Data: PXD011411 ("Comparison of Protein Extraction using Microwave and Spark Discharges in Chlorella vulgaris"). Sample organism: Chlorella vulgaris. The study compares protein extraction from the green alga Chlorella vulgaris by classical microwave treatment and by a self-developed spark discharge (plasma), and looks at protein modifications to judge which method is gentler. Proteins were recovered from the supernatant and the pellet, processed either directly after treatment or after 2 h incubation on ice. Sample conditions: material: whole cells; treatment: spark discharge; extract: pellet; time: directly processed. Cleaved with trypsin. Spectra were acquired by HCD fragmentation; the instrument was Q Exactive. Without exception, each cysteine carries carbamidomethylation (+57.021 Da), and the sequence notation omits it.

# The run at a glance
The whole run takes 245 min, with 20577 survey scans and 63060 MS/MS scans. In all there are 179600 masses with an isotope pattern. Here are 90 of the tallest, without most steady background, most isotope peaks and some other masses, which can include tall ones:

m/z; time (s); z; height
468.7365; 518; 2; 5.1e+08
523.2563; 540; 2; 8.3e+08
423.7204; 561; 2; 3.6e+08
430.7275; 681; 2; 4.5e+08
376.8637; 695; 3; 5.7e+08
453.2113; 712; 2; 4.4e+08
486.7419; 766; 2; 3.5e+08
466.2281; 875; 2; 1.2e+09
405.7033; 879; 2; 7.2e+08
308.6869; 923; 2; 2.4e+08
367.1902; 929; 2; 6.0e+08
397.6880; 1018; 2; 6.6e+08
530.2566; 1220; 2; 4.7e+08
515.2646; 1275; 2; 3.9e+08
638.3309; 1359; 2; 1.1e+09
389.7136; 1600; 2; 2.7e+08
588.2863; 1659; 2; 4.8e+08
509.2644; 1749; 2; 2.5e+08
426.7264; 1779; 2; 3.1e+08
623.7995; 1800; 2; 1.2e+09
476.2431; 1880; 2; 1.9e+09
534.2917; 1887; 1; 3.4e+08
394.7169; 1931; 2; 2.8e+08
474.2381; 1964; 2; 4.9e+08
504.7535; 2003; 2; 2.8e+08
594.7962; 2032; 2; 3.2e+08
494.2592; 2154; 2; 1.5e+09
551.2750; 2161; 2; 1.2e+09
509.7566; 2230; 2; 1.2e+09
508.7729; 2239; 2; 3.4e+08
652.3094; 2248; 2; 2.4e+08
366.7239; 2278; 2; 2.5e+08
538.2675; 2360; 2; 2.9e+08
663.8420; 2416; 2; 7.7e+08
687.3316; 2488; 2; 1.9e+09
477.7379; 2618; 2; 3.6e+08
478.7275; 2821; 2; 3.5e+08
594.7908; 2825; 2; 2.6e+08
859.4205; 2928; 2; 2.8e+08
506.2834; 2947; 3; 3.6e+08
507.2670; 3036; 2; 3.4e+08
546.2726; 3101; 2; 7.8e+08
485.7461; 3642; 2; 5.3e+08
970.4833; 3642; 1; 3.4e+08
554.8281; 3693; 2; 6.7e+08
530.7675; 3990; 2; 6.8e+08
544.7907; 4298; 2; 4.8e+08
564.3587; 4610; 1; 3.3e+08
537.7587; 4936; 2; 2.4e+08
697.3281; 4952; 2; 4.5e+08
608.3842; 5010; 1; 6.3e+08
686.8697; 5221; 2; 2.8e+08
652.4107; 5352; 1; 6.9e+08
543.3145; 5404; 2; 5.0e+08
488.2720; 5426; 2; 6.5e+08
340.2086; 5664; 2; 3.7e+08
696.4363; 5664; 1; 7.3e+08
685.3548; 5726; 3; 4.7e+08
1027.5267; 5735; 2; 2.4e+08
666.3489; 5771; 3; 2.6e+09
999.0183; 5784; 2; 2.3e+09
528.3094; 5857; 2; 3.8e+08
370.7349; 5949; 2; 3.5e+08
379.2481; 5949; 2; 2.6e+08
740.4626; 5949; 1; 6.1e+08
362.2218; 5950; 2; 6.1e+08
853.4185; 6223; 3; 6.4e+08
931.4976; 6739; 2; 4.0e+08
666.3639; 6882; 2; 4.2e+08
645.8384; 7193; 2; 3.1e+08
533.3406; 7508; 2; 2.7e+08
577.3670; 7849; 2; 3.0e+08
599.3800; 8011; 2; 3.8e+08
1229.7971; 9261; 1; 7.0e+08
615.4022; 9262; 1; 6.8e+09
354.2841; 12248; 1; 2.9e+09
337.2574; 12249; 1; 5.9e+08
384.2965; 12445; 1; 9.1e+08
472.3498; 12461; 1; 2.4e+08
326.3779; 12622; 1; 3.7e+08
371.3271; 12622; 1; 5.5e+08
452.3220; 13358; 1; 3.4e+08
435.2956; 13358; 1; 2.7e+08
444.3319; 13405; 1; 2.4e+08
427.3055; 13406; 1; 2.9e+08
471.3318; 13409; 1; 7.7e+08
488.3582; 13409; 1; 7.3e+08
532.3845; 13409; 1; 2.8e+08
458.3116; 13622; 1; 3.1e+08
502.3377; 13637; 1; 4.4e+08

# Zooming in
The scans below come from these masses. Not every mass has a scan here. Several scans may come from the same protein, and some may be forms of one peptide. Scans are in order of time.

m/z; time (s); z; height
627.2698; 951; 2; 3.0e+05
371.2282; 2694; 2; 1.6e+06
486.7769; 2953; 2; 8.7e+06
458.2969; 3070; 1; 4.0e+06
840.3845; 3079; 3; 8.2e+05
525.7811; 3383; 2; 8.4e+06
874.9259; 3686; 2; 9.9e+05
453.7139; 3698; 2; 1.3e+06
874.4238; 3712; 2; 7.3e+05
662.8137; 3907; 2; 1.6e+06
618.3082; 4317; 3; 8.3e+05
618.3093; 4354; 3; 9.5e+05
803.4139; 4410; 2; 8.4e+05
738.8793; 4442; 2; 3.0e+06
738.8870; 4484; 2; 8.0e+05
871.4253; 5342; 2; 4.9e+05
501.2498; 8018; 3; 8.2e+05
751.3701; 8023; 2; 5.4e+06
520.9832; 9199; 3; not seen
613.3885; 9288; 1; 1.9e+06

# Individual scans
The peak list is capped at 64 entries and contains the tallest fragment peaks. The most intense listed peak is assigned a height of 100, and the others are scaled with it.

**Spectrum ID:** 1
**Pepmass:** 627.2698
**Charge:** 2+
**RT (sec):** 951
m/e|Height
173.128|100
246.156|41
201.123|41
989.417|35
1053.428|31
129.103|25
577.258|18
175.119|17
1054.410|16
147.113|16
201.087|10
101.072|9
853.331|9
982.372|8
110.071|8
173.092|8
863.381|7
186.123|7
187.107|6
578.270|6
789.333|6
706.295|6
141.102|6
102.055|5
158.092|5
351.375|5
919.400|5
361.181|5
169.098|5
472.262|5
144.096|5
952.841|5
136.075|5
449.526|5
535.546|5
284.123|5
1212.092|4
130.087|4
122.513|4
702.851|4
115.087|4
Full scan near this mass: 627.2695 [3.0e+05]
Candidate peptides:
  TVAEM(ox)ESEDAR (confidence 99%)
Annotation: 173.128: a2; 246.156: y2; 201.123: b2; 989.417: y9-CH4SO; 1053.428: y9; 577.258: y5; 175.119: y1; 201.087: int. AE; 853.331: y7; 982.372: y8; 173.092: int. AE-CO; 789.333: y7-CH4SO; 706.295: y6; 102.055: immonium E; 158.092: y1-NH3; 361.181: y3

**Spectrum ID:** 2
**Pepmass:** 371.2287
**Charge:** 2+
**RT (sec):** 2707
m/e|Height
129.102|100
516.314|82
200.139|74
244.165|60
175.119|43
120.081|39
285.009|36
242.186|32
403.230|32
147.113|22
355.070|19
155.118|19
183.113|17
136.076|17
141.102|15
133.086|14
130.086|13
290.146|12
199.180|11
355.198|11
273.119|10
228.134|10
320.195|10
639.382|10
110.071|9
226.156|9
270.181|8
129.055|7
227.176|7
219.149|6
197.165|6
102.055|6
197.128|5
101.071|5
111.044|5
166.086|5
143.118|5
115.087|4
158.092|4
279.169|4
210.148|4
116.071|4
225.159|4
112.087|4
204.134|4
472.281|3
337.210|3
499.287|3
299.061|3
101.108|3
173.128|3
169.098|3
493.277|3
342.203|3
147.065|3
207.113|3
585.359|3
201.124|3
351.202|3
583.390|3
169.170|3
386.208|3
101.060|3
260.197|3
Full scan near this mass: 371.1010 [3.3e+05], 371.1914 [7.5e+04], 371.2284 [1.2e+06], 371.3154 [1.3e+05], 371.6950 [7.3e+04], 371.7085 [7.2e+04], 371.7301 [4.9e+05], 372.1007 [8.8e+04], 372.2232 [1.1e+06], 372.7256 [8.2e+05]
Candidate peptides:
  VAVIDPK (confidence 75%)
Annotation: 129.102: y1-H2O; 244.165: y2; 242.186: a3; 147.113: y1; 130.086: y1-NH3; 226.156: y2-H2O; 270.181: b3; 143.118: a2; 472.281: y4; 101.108: immonium K

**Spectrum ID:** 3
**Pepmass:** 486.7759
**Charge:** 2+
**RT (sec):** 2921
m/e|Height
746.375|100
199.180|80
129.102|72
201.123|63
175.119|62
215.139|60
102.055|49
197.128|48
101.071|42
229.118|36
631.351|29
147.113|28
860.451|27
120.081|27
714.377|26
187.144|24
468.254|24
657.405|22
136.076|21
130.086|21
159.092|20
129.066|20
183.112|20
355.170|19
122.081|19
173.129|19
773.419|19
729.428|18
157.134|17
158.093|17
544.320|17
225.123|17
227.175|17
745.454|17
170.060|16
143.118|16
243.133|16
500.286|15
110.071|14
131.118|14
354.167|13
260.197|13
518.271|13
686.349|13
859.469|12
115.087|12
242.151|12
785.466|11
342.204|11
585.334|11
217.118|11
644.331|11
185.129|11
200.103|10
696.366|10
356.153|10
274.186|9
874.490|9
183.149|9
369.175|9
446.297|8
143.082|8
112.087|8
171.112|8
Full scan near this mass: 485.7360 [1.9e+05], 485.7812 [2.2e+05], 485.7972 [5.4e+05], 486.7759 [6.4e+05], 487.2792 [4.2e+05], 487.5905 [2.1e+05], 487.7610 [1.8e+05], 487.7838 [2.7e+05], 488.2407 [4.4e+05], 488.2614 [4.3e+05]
Candidate peptides:
  LIDLQNTR (confidence 85%)
Annotation: 746.375: y6; 199.180: a2; 175.119: y1; 101.071: immonium Q; 631.351: y5; 158.093: y1-NH3; 227.175: b2; 518.271: y4; 859.469: y7; 342.204: b3; 112.087: immonium R-NH3

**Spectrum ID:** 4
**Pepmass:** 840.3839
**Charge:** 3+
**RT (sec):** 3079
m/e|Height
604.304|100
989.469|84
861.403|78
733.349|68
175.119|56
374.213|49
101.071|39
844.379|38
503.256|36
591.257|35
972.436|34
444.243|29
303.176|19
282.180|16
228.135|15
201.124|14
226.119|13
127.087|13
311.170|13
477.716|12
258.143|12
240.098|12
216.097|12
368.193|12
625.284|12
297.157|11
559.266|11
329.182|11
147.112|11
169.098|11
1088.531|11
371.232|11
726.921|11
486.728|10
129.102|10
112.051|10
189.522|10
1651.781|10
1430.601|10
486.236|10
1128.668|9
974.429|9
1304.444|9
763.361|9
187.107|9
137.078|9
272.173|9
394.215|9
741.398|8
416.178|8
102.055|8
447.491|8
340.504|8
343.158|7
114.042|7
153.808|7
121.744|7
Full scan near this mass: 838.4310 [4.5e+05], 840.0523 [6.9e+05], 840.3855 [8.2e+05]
Candidate peptides:
  LSVAATSGGGGGGGGGGDDVQQETEAQR picked at isotope +1 (confidence 90%)
Annotation: 604.304: y5; 989.469: y8; 861.403: y7; 733.349: y6; 175.119: y1; 374.213: y3; 101.071: immonium Q; 844.379: y7-NH3; 503.256: y4; 972.436: y8-NH3; 303.176: y2; 282.180: b3-H2O; 228.135: int. VQ; 201.124: b2; 258.143: int. SVA; 329.182: int. SVAA; 169.098: int. SV-H2O; 1088.531: y9; 371.232: b4; 486.728: y8-NH3²⁺; 1430.601: b19; 486.236: y4-NH3; 187.107: int. SV; 102.055: immonium E; 343.158: int. DVQ

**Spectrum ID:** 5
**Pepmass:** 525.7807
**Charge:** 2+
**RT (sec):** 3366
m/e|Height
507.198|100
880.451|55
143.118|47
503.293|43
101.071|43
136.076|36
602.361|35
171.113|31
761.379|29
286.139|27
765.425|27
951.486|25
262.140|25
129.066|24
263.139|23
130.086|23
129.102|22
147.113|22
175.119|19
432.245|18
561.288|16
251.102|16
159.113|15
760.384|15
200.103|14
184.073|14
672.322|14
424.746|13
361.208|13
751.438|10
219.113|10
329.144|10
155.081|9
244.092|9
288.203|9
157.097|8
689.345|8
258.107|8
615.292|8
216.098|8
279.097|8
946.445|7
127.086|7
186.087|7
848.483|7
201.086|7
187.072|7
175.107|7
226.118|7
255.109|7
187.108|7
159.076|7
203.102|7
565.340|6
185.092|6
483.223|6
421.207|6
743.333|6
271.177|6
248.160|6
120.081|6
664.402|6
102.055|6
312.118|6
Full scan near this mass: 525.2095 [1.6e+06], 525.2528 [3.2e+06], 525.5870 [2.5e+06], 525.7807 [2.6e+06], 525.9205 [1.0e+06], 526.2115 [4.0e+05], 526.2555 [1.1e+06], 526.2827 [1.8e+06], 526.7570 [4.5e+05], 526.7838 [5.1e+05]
Candidate peptides:
  VADYVSQLR (confidence 99%)
Annotation: 880.451: y7; 143.118: a2; 503.293: y4; 101.071: immonium Q; 136.076: immonium Y; 602.361: y5; 171.113: b2; 286.139: b3; 765.425: y6; 951.486: y8; 175.119: y1; 288.203: y2; 271.177: y2-NH3
Apparently also in the isolation window: GAANSVQDAAQEAVDK, 3+, precursor 525.25. Ions: 129.066: b2; 147.113: y1; 200.103: b3; 262.140: y2; 361.208: y3; 432.245: y4; 561.288: y5; 689.345: y6; 743.333: b8; 760.384: y7; 946.445: y9

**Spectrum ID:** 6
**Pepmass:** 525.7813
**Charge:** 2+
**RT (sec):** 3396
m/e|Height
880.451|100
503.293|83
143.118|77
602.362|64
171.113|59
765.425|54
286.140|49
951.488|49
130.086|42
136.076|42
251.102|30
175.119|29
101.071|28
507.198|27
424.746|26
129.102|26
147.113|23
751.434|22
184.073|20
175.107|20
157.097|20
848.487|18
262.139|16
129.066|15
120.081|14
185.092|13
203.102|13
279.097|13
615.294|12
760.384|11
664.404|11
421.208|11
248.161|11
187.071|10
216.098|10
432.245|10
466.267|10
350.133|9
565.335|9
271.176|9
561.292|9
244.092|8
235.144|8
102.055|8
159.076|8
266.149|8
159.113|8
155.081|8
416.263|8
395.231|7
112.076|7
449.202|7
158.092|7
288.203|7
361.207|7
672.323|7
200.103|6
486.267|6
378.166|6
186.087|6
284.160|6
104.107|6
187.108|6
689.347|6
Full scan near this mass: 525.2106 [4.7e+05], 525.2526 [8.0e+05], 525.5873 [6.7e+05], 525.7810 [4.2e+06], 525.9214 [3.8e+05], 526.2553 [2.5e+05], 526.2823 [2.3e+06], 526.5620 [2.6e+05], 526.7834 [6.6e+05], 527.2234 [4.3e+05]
Same precursor as scan 5. Shared peaks include that scan's b3, y1, y2, y4, y5, y6, y7 and y8.
Candidate peptides:
  VADYVSQLR (confidence 99%)
Annotation: 880.451: y7; 503.293: y4; 143.118: a2; 602.362: y5; 171.113: b2; 765.425: y6; 286.140: b3; 951.488: y8; 136.076: immonium Y; 251.102: int. DY-CO; 175.119: y1; 101.071: immonium Q; 279.097: int. DY; 421.208: a4; 187.071: int. AD; 216.098: int. SQ; 350.133: int. ADY; 271.176: y2-NH3; 159.076: int. AD-CO; 159.113: int. VS-CO; 416.263: y3; 449.202: b4; 158.092: y1-NH3; 288.203: y2; 486.267: y4-NH3; 378.166: int. DYV; 187.108: int. VS
Apparently also in the isolation window: GAANSVQDAAQEAVDK, 3+, precursor 525.25. Ions: 129.066: b2; 147.113: y1; 200.103: b3; 262.139: y2; 361.207: y3; 432.245: y4; 561.292: y5; 689.347: y6; 760.384: y7

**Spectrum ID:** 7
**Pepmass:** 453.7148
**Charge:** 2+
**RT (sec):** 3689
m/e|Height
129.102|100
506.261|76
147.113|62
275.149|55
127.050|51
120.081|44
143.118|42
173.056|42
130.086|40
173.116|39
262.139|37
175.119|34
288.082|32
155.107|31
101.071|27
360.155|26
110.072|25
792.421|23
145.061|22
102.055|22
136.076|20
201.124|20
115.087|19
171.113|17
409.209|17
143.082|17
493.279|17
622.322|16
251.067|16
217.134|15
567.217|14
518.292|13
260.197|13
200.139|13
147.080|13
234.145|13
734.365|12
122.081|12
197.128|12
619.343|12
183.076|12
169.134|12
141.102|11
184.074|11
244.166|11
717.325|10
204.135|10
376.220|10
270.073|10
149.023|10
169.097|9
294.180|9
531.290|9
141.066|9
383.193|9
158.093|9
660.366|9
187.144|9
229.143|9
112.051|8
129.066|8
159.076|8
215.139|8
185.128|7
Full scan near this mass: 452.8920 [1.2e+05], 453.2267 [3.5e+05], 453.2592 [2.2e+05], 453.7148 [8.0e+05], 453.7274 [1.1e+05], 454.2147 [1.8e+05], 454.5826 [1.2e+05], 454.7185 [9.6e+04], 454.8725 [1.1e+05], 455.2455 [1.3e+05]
Candidate peptides:
  GDDLPFDK (confidence 99%)
Annotation: 129.102: y1-H2O; 506.261: y4; 147.113: y1; 120.081: immonium F; 173.056: b2; 130.086: y1-NH3; 262.139: y2; 288.082: b3; 360.155: int. PFD; 145.061: a2; 409.209: y3; 734.365: y6; 619.343: y5; 270.073: b3-H2O

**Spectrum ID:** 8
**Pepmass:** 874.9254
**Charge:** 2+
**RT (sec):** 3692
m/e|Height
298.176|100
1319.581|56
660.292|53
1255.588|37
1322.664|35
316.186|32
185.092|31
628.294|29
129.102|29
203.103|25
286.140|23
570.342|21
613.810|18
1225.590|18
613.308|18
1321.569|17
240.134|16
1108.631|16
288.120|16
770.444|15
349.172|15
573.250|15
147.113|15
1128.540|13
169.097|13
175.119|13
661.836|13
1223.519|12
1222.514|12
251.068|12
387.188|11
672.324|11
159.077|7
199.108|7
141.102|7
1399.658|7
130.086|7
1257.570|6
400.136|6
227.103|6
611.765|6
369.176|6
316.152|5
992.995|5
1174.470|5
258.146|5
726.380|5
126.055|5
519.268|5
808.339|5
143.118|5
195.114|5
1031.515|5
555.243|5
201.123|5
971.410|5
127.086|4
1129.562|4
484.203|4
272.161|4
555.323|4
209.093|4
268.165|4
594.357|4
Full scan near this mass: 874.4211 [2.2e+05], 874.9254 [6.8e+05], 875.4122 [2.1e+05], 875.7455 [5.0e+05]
Candidate peptides:
  TTILPPESDM(ox)QAVSDK picked at isotope +1 (confidence 90%)
Annotation: 298.176: b3-H2O; 1319.581: y12; 660.292: y12²⁺; 316.186: b3; 185.092: b2-H2O; 628.294: y12-CH4SO²⁺; 129.102: y1-H2O; 203.103: b2; 240.134: int. AVS-H2O; 349.172: y3; 147.113: y1; 1223.519: y11+i; 1222.514: y11; 1399.658: b13; 130.086: y1-NH3; 611.765: y11²⁺; 258.146: int. AVS; 519.268: y5

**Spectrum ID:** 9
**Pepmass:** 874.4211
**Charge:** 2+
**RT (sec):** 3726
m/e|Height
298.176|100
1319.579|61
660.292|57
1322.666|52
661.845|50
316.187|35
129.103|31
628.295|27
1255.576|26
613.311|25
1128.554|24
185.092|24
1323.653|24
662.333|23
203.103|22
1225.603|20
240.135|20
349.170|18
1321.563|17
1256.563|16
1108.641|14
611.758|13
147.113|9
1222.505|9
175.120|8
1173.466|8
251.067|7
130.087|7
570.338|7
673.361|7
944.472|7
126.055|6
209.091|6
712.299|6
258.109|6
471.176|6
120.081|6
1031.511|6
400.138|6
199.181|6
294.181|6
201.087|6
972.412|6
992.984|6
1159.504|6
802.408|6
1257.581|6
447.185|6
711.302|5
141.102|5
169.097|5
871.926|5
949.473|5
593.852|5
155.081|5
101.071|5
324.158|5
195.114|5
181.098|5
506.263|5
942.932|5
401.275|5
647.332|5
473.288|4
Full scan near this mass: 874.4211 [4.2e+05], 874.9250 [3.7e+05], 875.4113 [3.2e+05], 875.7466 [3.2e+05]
Candidate peptides:
  TTILPPESDM(ox)QAVSDK (confidence 90%)
Annotation: 298.176: b3-H2O; 1319.579: y12; 660.292: y12²⁺; 316.187: b3; 129.103: y1-H2O; 628.295: y12-CH4SO²⁺; 1255.576: y12-CH4SO; 185.092: b2-H2O; 203.103: b2; 349.170: y3; 611.758: y11²⁺; 147.113: y1; 130.087: y1-NH3; 101.071: immonium Q; 324.158: int. PPE; 647.332: y6

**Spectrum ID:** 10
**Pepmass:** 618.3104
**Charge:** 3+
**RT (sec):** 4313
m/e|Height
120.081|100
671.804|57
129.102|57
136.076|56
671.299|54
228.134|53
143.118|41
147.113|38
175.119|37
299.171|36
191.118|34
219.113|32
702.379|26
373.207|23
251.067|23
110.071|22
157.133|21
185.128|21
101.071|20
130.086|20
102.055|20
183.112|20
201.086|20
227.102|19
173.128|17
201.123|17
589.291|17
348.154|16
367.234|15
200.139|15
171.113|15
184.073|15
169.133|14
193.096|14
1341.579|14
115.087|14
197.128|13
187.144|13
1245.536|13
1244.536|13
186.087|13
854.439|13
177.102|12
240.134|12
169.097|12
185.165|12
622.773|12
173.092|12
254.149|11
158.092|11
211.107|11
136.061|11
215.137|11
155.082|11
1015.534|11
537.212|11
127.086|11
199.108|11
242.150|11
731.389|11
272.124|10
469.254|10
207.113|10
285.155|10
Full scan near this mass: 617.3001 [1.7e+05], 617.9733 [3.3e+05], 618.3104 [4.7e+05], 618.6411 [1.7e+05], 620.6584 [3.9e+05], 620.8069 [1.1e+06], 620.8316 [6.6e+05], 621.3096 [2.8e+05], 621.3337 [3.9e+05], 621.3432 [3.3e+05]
Candidate peptides:
  LNAIVPPETEYDHPEK picked at isotope +1 (confidence 90%)
Annotation: 671.804: y11²⁺+i; 129.102: y1-H2O; 136.076: immonium Y; 671.299: y11²⁺; 228.134: b2; 147.113: y1; 299.171: b3; 373.207: y3; 110.071: immonium H; 130.086: y1-NH3; 102.055: immonium E; 200.139: a2; 1341.579: y11; 1245.536: y10+i; 1244.536: y10; 622.773: y10²⁺; 211.107: b2-NH3

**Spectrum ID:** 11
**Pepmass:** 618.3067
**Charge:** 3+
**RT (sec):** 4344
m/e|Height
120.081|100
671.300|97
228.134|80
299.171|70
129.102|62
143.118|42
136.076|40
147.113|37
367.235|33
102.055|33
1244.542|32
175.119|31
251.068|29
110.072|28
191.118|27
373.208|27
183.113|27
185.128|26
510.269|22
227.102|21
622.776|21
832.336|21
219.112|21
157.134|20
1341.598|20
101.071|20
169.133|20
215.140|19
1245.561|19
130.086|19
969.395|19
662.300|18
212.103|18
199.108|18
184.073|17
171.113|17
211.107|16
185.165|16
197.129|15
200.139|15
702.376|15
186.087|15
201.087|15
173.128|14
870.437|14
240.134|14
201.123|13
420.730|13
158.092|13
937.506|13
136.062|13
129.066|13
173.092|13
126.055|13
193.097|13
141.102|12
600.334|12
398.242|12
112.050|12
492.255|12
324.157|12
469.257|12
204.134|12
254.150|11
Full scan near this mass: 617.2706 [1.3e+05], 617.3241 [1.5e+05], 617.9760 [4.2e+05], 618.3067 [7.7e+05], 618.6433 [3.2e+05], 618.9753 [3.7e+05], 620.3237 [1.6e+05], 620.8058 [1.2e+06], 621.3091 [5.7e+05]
Candidate peptides:
  LNAIVPPETEYDHPEK picked at isotope +1 (confidence 90%)
Annotation: 671.300: y11²⁺; 228.134: b2; 299.171: b3; 129.102: y1-H2O; 136.076: immonium Y; 147.113: y1; 102.055: immonium E; 1244.542: y10; 110.072: immonium H; 373.208: y3; 510.269: y4; 622.776: y10²⁺; 1341.598: y11; 130.086: y1-NH3; 662.300: y11-H2O²⁺; 211.107: b2-NH3; 200.139: a2; 398.242: int. NAIV; 492.255: y4-H2O; 324.157: int. PPE

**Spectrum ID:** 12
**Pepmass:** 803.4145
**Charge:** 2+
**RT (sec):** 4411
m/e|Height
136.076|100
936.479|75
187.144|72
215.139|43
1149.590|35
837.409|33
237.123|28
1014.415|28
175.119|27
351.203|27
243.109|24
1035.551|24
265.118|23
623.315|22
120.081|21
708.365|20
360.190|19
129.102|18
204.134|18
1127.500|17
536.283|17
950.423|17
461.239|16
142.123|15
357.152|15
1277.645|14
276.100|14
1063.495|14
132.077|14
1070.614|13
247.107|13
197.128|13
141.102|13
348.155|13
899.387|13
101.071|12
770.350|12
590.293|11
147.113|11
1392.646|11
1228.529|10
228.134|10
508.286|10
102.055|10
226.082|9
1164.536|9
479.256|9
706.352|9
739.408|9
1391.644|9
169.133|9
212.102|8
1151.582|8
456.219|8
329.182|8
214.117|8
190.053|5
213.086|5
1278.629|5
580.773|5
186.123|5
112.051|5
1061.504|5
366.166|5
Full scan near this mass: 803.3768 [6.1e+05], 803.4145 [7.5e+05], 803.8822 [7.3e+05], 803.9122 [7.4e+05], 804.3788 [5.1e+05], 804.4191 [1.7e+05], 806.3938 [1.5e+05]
Candidate peptides:
  TLNQNVVEAEYAVR (confidence 99%)
Annotation: 136.076: immonium Y; 936.479: y8; 187.144: a2; 215.139: b2; 1149.590: y10; 837.409: y7; 175.119: y1; 243.109: int. NQ; 1035.551: y9; 708.365: y6; 357.152: int. NQN; 1277.645: y11; 197.128: b2-H2O; 101.071: immonium Q; 228.134: int. LN; 508.286: y4; 102.055: immonium E; 456.219: int. NQNV; 329.182: b3; 214.117: int. NV; 186.123: int. NV-CO

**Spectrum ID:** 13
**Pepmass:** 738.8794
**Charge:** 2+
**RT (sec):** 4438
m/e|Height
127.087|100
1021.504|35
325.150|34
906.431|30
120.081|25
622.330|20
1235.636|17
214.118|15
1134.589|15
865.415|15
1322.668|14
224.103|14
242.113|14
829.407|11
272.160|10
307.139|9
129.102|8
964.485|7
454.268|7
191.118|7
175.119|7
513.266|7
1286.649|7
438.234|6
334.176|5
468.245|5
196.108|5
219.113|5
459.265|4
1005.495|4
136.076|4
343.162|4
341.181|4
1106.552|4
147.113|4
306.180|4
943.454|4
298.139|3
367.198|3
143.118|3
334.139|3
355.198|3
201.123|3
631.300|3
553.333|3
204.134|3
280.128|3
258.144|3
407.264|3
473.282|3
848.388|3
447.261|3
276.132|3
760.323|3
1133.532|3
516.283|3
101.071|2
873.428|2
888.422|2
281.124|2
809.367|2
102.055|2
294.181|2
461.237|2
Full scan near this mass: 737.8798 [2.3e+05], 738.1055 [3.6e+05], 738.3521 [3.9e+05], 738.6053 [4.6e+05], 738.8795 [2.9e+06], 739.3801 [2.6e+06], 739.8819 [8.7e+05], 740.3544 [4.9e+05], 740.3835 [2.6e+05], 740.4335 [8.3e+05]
Candidate peptides:
  TGIVTVPGSGFGQEK (confidence 90%)
Annotation: 906.431: y9; 120.081: immonium F; 272.160: b3; 129.102: y1-H2O; 454.268: b5-H2O; 1005.495: y10; 1106.552: y11; 147.113: y1; 553.333: b6-H2O; 258.144: y2-H2O; 101.071: immonium Q; 888.422: y9-H2O; 809.367: y8; 102.055: immonium E; 461.237: y4

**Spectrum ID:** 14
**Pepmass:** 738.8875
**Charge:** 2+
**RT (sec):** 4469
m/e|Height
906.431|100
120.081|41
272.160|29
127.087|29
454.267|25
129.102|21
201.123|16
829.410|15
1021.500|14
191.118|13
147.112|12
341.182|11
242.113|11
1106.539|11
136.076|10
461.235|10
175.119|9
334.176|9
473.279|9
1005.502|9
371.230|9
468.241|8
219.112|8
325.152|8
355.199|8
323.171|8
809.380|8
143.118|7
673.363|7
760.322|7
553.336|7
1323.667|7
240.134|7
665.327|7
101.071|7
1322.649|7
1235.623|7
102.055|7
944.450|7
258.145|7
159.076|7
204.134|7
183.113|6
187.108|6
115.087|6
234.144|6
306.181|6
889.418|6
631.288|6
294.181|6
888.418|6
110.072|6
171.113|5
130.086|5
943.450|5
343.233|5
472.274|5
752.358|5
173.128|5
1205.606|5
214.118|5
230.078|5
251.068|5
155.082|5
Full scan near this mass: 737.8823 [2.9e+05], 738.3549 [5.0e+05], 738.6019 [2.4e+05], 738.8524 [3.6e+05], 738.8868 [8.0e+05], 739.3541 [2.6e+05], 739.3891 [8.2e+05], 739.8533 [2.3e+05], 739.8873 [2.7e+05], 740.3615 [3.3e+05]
Same precursor as scan 13. Shared peaks include that scan's b3, y1, y4, y8, y9, y10 and y11.
Candidate peptides:
  TGIVTVPGSGFGQEK (confidence 99%)
Annotation: 906.431: y9; 120.081: immonium F; 272.160: b3; 127.087: int. PG-CO; 454.267: b5-H2O; 129.102: y1-H2O; 201.123: int. VT; 147.112: y1; 341.182: int. VPGS; 242.113: int. PGS; 1106.539: y11; 461.235: y4; 1005.502: y10; 371.230: b4; 355.199: int. TVPG; 809.380: y8; 143.118: int. GI-CO; 553.336: b6-H2O; 665.327: y6; 101.071: immonium Q; 102.055: immonium E; 258.145: y2-H2O; 159.076: b2; 183.113: int. VT-H2O; 889.418: y9-H2O+i; 888.418: y9-H2O; 171.113: int. GI; 130.086: y1-NH3; 343.233: a4; 472.274: b5; 752.358: y7; 173.128: int. VT-CO; 1205.606: y12; 155.082: int. PG

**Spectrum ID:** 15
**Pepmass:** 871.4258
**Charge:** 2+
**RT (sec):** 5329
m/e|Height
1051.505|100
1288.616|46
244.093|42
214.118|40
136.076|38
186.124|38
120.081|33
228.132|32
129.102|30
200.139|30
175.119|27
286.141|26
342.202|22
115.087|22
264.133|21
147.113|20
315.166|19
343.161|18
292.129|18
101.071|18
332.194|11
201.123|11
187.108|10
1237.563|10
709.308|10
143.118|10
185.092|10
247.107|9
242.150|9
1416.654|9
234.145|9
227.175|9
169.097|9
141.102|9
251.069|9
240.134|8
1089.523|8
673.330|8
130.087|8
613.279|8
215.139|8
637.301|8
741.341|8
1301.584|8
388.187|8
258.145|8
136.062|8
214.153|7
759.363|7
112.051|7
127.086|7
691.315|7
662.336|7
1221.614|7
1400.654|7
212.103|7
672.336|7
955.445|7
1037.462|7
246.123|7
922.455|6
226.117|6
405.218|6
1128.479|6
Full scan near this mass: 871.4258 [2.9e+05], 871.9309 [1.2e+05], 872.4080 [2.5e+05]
Candidate peptides:
  QYLDGIPGGVGAYSESK picked at isotope +1 (confidence 99%)
Annotation: 1051.505: y11; 214.118: int. GGV; 136.076: immonium Y; 228.132: int. VGA; 129.102: y1-H2O; 286.141: int. LDG; 264.133: a2; 147.113: y1; 292.129: b2; 101.071: a1; 234.145: y2; 130.087: y1-NH3; 613.279: y5; 741.341: y7; 388.187: b3-NH3; 1221.614: y13; 212.103: int. PGG; 672.336: b6-H2O; 405.218: b3

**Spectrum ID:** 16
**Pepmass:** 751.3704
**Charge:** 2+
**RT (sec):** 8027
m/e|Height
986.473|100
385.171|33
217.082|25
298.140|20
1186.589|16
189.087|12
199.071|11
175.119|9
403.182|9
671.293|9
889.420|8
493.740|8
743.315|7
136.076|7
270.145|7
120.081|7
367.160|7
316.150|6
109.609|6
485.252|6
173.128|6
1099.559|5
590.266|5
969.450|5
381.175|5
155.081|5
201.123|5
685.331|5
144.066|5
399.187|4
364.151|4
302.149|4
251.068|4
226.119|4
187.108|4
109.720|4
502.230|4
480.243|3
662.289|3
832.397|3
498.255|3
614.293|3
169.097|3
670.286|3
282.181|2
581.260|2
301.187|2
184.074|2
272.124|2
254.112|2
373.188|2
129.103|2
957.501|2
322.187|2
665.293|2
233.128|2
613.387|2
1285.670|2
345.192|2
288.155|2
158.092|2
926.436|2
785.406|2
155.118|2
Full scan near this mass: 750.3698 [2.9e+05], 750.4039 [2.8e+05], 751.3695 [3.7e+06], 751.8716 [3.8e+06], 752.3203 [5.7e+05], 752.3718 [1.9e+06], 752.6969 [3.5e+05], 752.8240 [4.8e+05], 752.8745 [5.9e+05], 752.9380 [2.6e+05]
Candidate peptides:
  DTVSLPGFAEYFR (confidence 99%)
Annotation: 986.473: y8; 385.171: b4-H2O; 217.082: b2; 298.140: b3-H2O; 1186.589: y10; 189.087: a2; 199.071: b2-H2O; 175.119: y1; 403.182: b4; 889.420: y7; 493.740: y8²⁺; 136.076: immonium Y; 120.081: immonium F; 316.150: b3; 485.252: y3; 173.128: int. TV-CO; 1099.559: y9; 969.450: y8-NH3; 155.081: int. PG; 201.123: int. TV; 685.331: y5; 364.151: int. AEY; 302.149: int. PGF; 187.108: int. VS; 502.230: int. PGFAE; 832.397: y6; 498.255: b5-H2O; 614.293: y4; 169.097: int. VS-H2O; 373.188: int. PGFA; 322.187: y2; 665.293: int. PGFAEY; 288.155: a3; 158.092: y1-NH3

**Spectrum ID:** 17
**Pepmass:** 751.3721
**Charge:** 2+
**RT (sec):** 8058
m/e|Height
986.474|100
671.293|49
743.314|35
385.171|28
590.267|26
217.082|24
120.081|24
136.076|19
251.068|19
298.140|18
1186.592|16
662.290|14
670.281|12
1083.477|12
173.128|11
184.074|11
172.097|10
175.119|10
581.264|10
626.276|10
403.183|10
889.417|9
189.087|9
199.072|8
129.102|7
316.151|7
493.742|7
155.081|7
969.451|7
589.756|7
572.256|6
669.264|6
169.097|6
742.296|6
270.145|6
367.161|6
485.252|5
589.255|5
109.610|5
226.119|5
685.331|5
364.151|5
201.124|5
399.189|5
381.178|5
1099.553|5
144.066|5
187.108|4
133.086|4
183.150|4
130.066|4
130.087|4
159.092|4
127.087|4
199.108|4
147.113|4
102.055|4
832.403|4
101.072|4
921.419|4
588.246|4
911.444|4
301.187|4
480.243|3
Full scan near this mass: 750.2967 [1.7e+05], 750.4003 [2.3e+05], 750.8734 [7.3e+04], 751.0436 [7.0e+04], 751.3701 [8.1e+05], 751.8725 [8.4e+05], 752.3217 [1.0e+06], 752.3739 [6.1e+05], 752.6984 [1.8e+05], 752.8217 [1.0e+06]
Same precursor as scan 16. The peaks in common include that scan's y3, y5, y6, y7, y8, y8²⁺, y9 and y10.
Candidate peptides:
  DTVSLPGFAEYFR (confidence 99%)
Annotation: 986.474: y8; 385.171: b4-H2O; 217.082: b2; 120.081: immonium F; 136.076: immonium Y; 298.140: b3-H2O; 1186.592: y10; 173.128: int. TV-CO; 175.119: y1; 403.183: b4; 889.417: y7; 189.087: a2; 199.072: b2-H2O; 316.151: b3; 493.742: y8²⁺; 155.081: int. PG; 969.451: y8-NH3; 169.097: int. VS-H2O; 485.252: y3; 685.331: y5; 364.151: int. AEY; 201.124: int. TV; 1099.553: y9; 187.108: int. VS; 127.087: int. PG-CO; 102.055: immonium E; 832.403: y6

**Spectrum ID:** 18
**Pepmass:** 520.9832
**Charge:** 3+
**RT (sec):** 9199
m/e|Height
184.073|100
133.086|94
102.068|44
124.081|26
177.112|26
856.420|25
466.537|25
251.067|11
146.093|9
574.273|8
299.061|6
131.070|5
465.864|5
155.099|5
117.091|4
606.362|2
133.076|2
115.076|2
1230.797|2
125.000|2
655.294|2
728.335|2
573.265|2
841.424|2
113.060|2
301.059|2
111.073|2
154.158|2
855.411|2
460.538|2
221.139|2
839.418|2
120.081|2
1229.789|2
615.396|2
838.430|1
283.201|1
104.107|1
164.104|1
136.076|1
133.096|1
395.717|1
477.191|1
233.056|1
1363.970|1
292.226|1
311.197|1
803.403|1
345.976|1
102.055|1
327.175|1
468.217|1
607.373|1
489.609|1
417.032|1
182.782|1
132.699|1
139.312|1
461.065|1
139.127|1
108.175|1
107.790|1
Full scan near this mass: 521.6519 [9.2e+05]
Candidate peptides: none found

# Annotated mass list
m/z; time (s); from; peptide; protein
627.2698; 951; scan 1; TVAEM(ox)ESEDAR; Tr-type G domain-containing protein (A0A9D4YZ49)
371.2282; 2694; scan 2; VAVIDPK (uncertain); Tr-type G domain-containing protein (A0A9D4YZ49), if the peptide is right
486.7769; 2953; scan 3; LIDLQNTR; Ferritin (A0A9D4YTW1)
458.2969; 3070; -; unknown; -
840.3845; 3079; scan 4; LSVAATSGGGGGGGGGGDDVQQETEAQR picked at isotope +1; Tr-type G domain-containing protein (A0A9D4YZ49)
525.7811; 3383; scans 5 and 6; VADYVSQLR; Ferritin (A0A9D4YTW1)
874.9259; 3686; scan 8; TTILPPESDM(ox)QAVSDK picked at isotope +1; Aminotransferase class I/classII large domain-containing protein (A0A9D4YWR5)
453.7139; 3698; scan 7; GDDLPFDK; Aminotransferase class I/classII large domain-containing protein (A0A9D4YWR5)
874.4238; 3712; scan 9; TTILPPESDM(ox)QAVSDK; Aminotransferase class I/classII large domain-containing protein (A0A9D4YWR5)
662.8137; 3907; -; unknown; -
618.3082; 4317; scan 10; LNAIVPPETEYDHPEK picked at isotope +1; Ferritin (A0A9D4YTW1)
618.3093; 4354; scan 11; LNAIVPPETEYDHPEK picked at isotope +1; Ferritin (A0A9D4YTW1)
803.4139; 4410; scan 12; TLNQNVVEAEYAVR; Aminotransferase class I/classII large domain-containing protein (A0A9D4YWR5)
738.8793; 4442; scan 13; TGIVTVPGSGFGQEK; Aminotransferase class I/classII large domain-containing protein (A0A9D4YWR5)
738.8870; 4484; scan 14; TGIVTVPGSGFGQEK; Aminotransferase class I/classII large domain-containing protein (A0A9D4YWR5)
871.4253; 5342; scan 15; QYLDGIPGGVGAYSESK picked at isotope +1; Aminotransferase class I/classII large domain-containing protein (A0A9D4YWR5)
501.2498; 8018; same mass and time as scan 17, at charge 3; DTVSLPGFAEYFR; Ferritin (A0A9D4YTW1)
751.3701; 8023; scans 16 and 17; DTVSLPGFAEYFR; Ferritin (A0A9D4YTW1)
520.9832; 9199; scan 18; unknown; -
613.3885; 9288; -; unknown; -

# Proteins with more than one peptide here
- Scans 1 and 4: 2 peptides of Tr-type G domain-containing protein (D9Q98_003128, A0A9D4YZ49). These scans cover residues 127-154 and 164-174 of its 613 residues. Scan 2 may belong here too.
- Scans 3, 5, 6, 10, 11, 16 and 17: 4 peptides of Ferritin (D9Q98_008599, A0A9D4YTW1). These scans cover residues 117-129, 142-149, 155-170 and 224-232 of its 260 residues.
- Scans 7, 8, 9, 12, 13, 14 and 15: 5 peptides of Aminotransferase class I/classII large domain-containing protein (D9Q98_005785, A0A9D4YWR5). These scans cover residues 34-47, 66-73, 125-141, 458-472 and 479-494 of its 513 residues.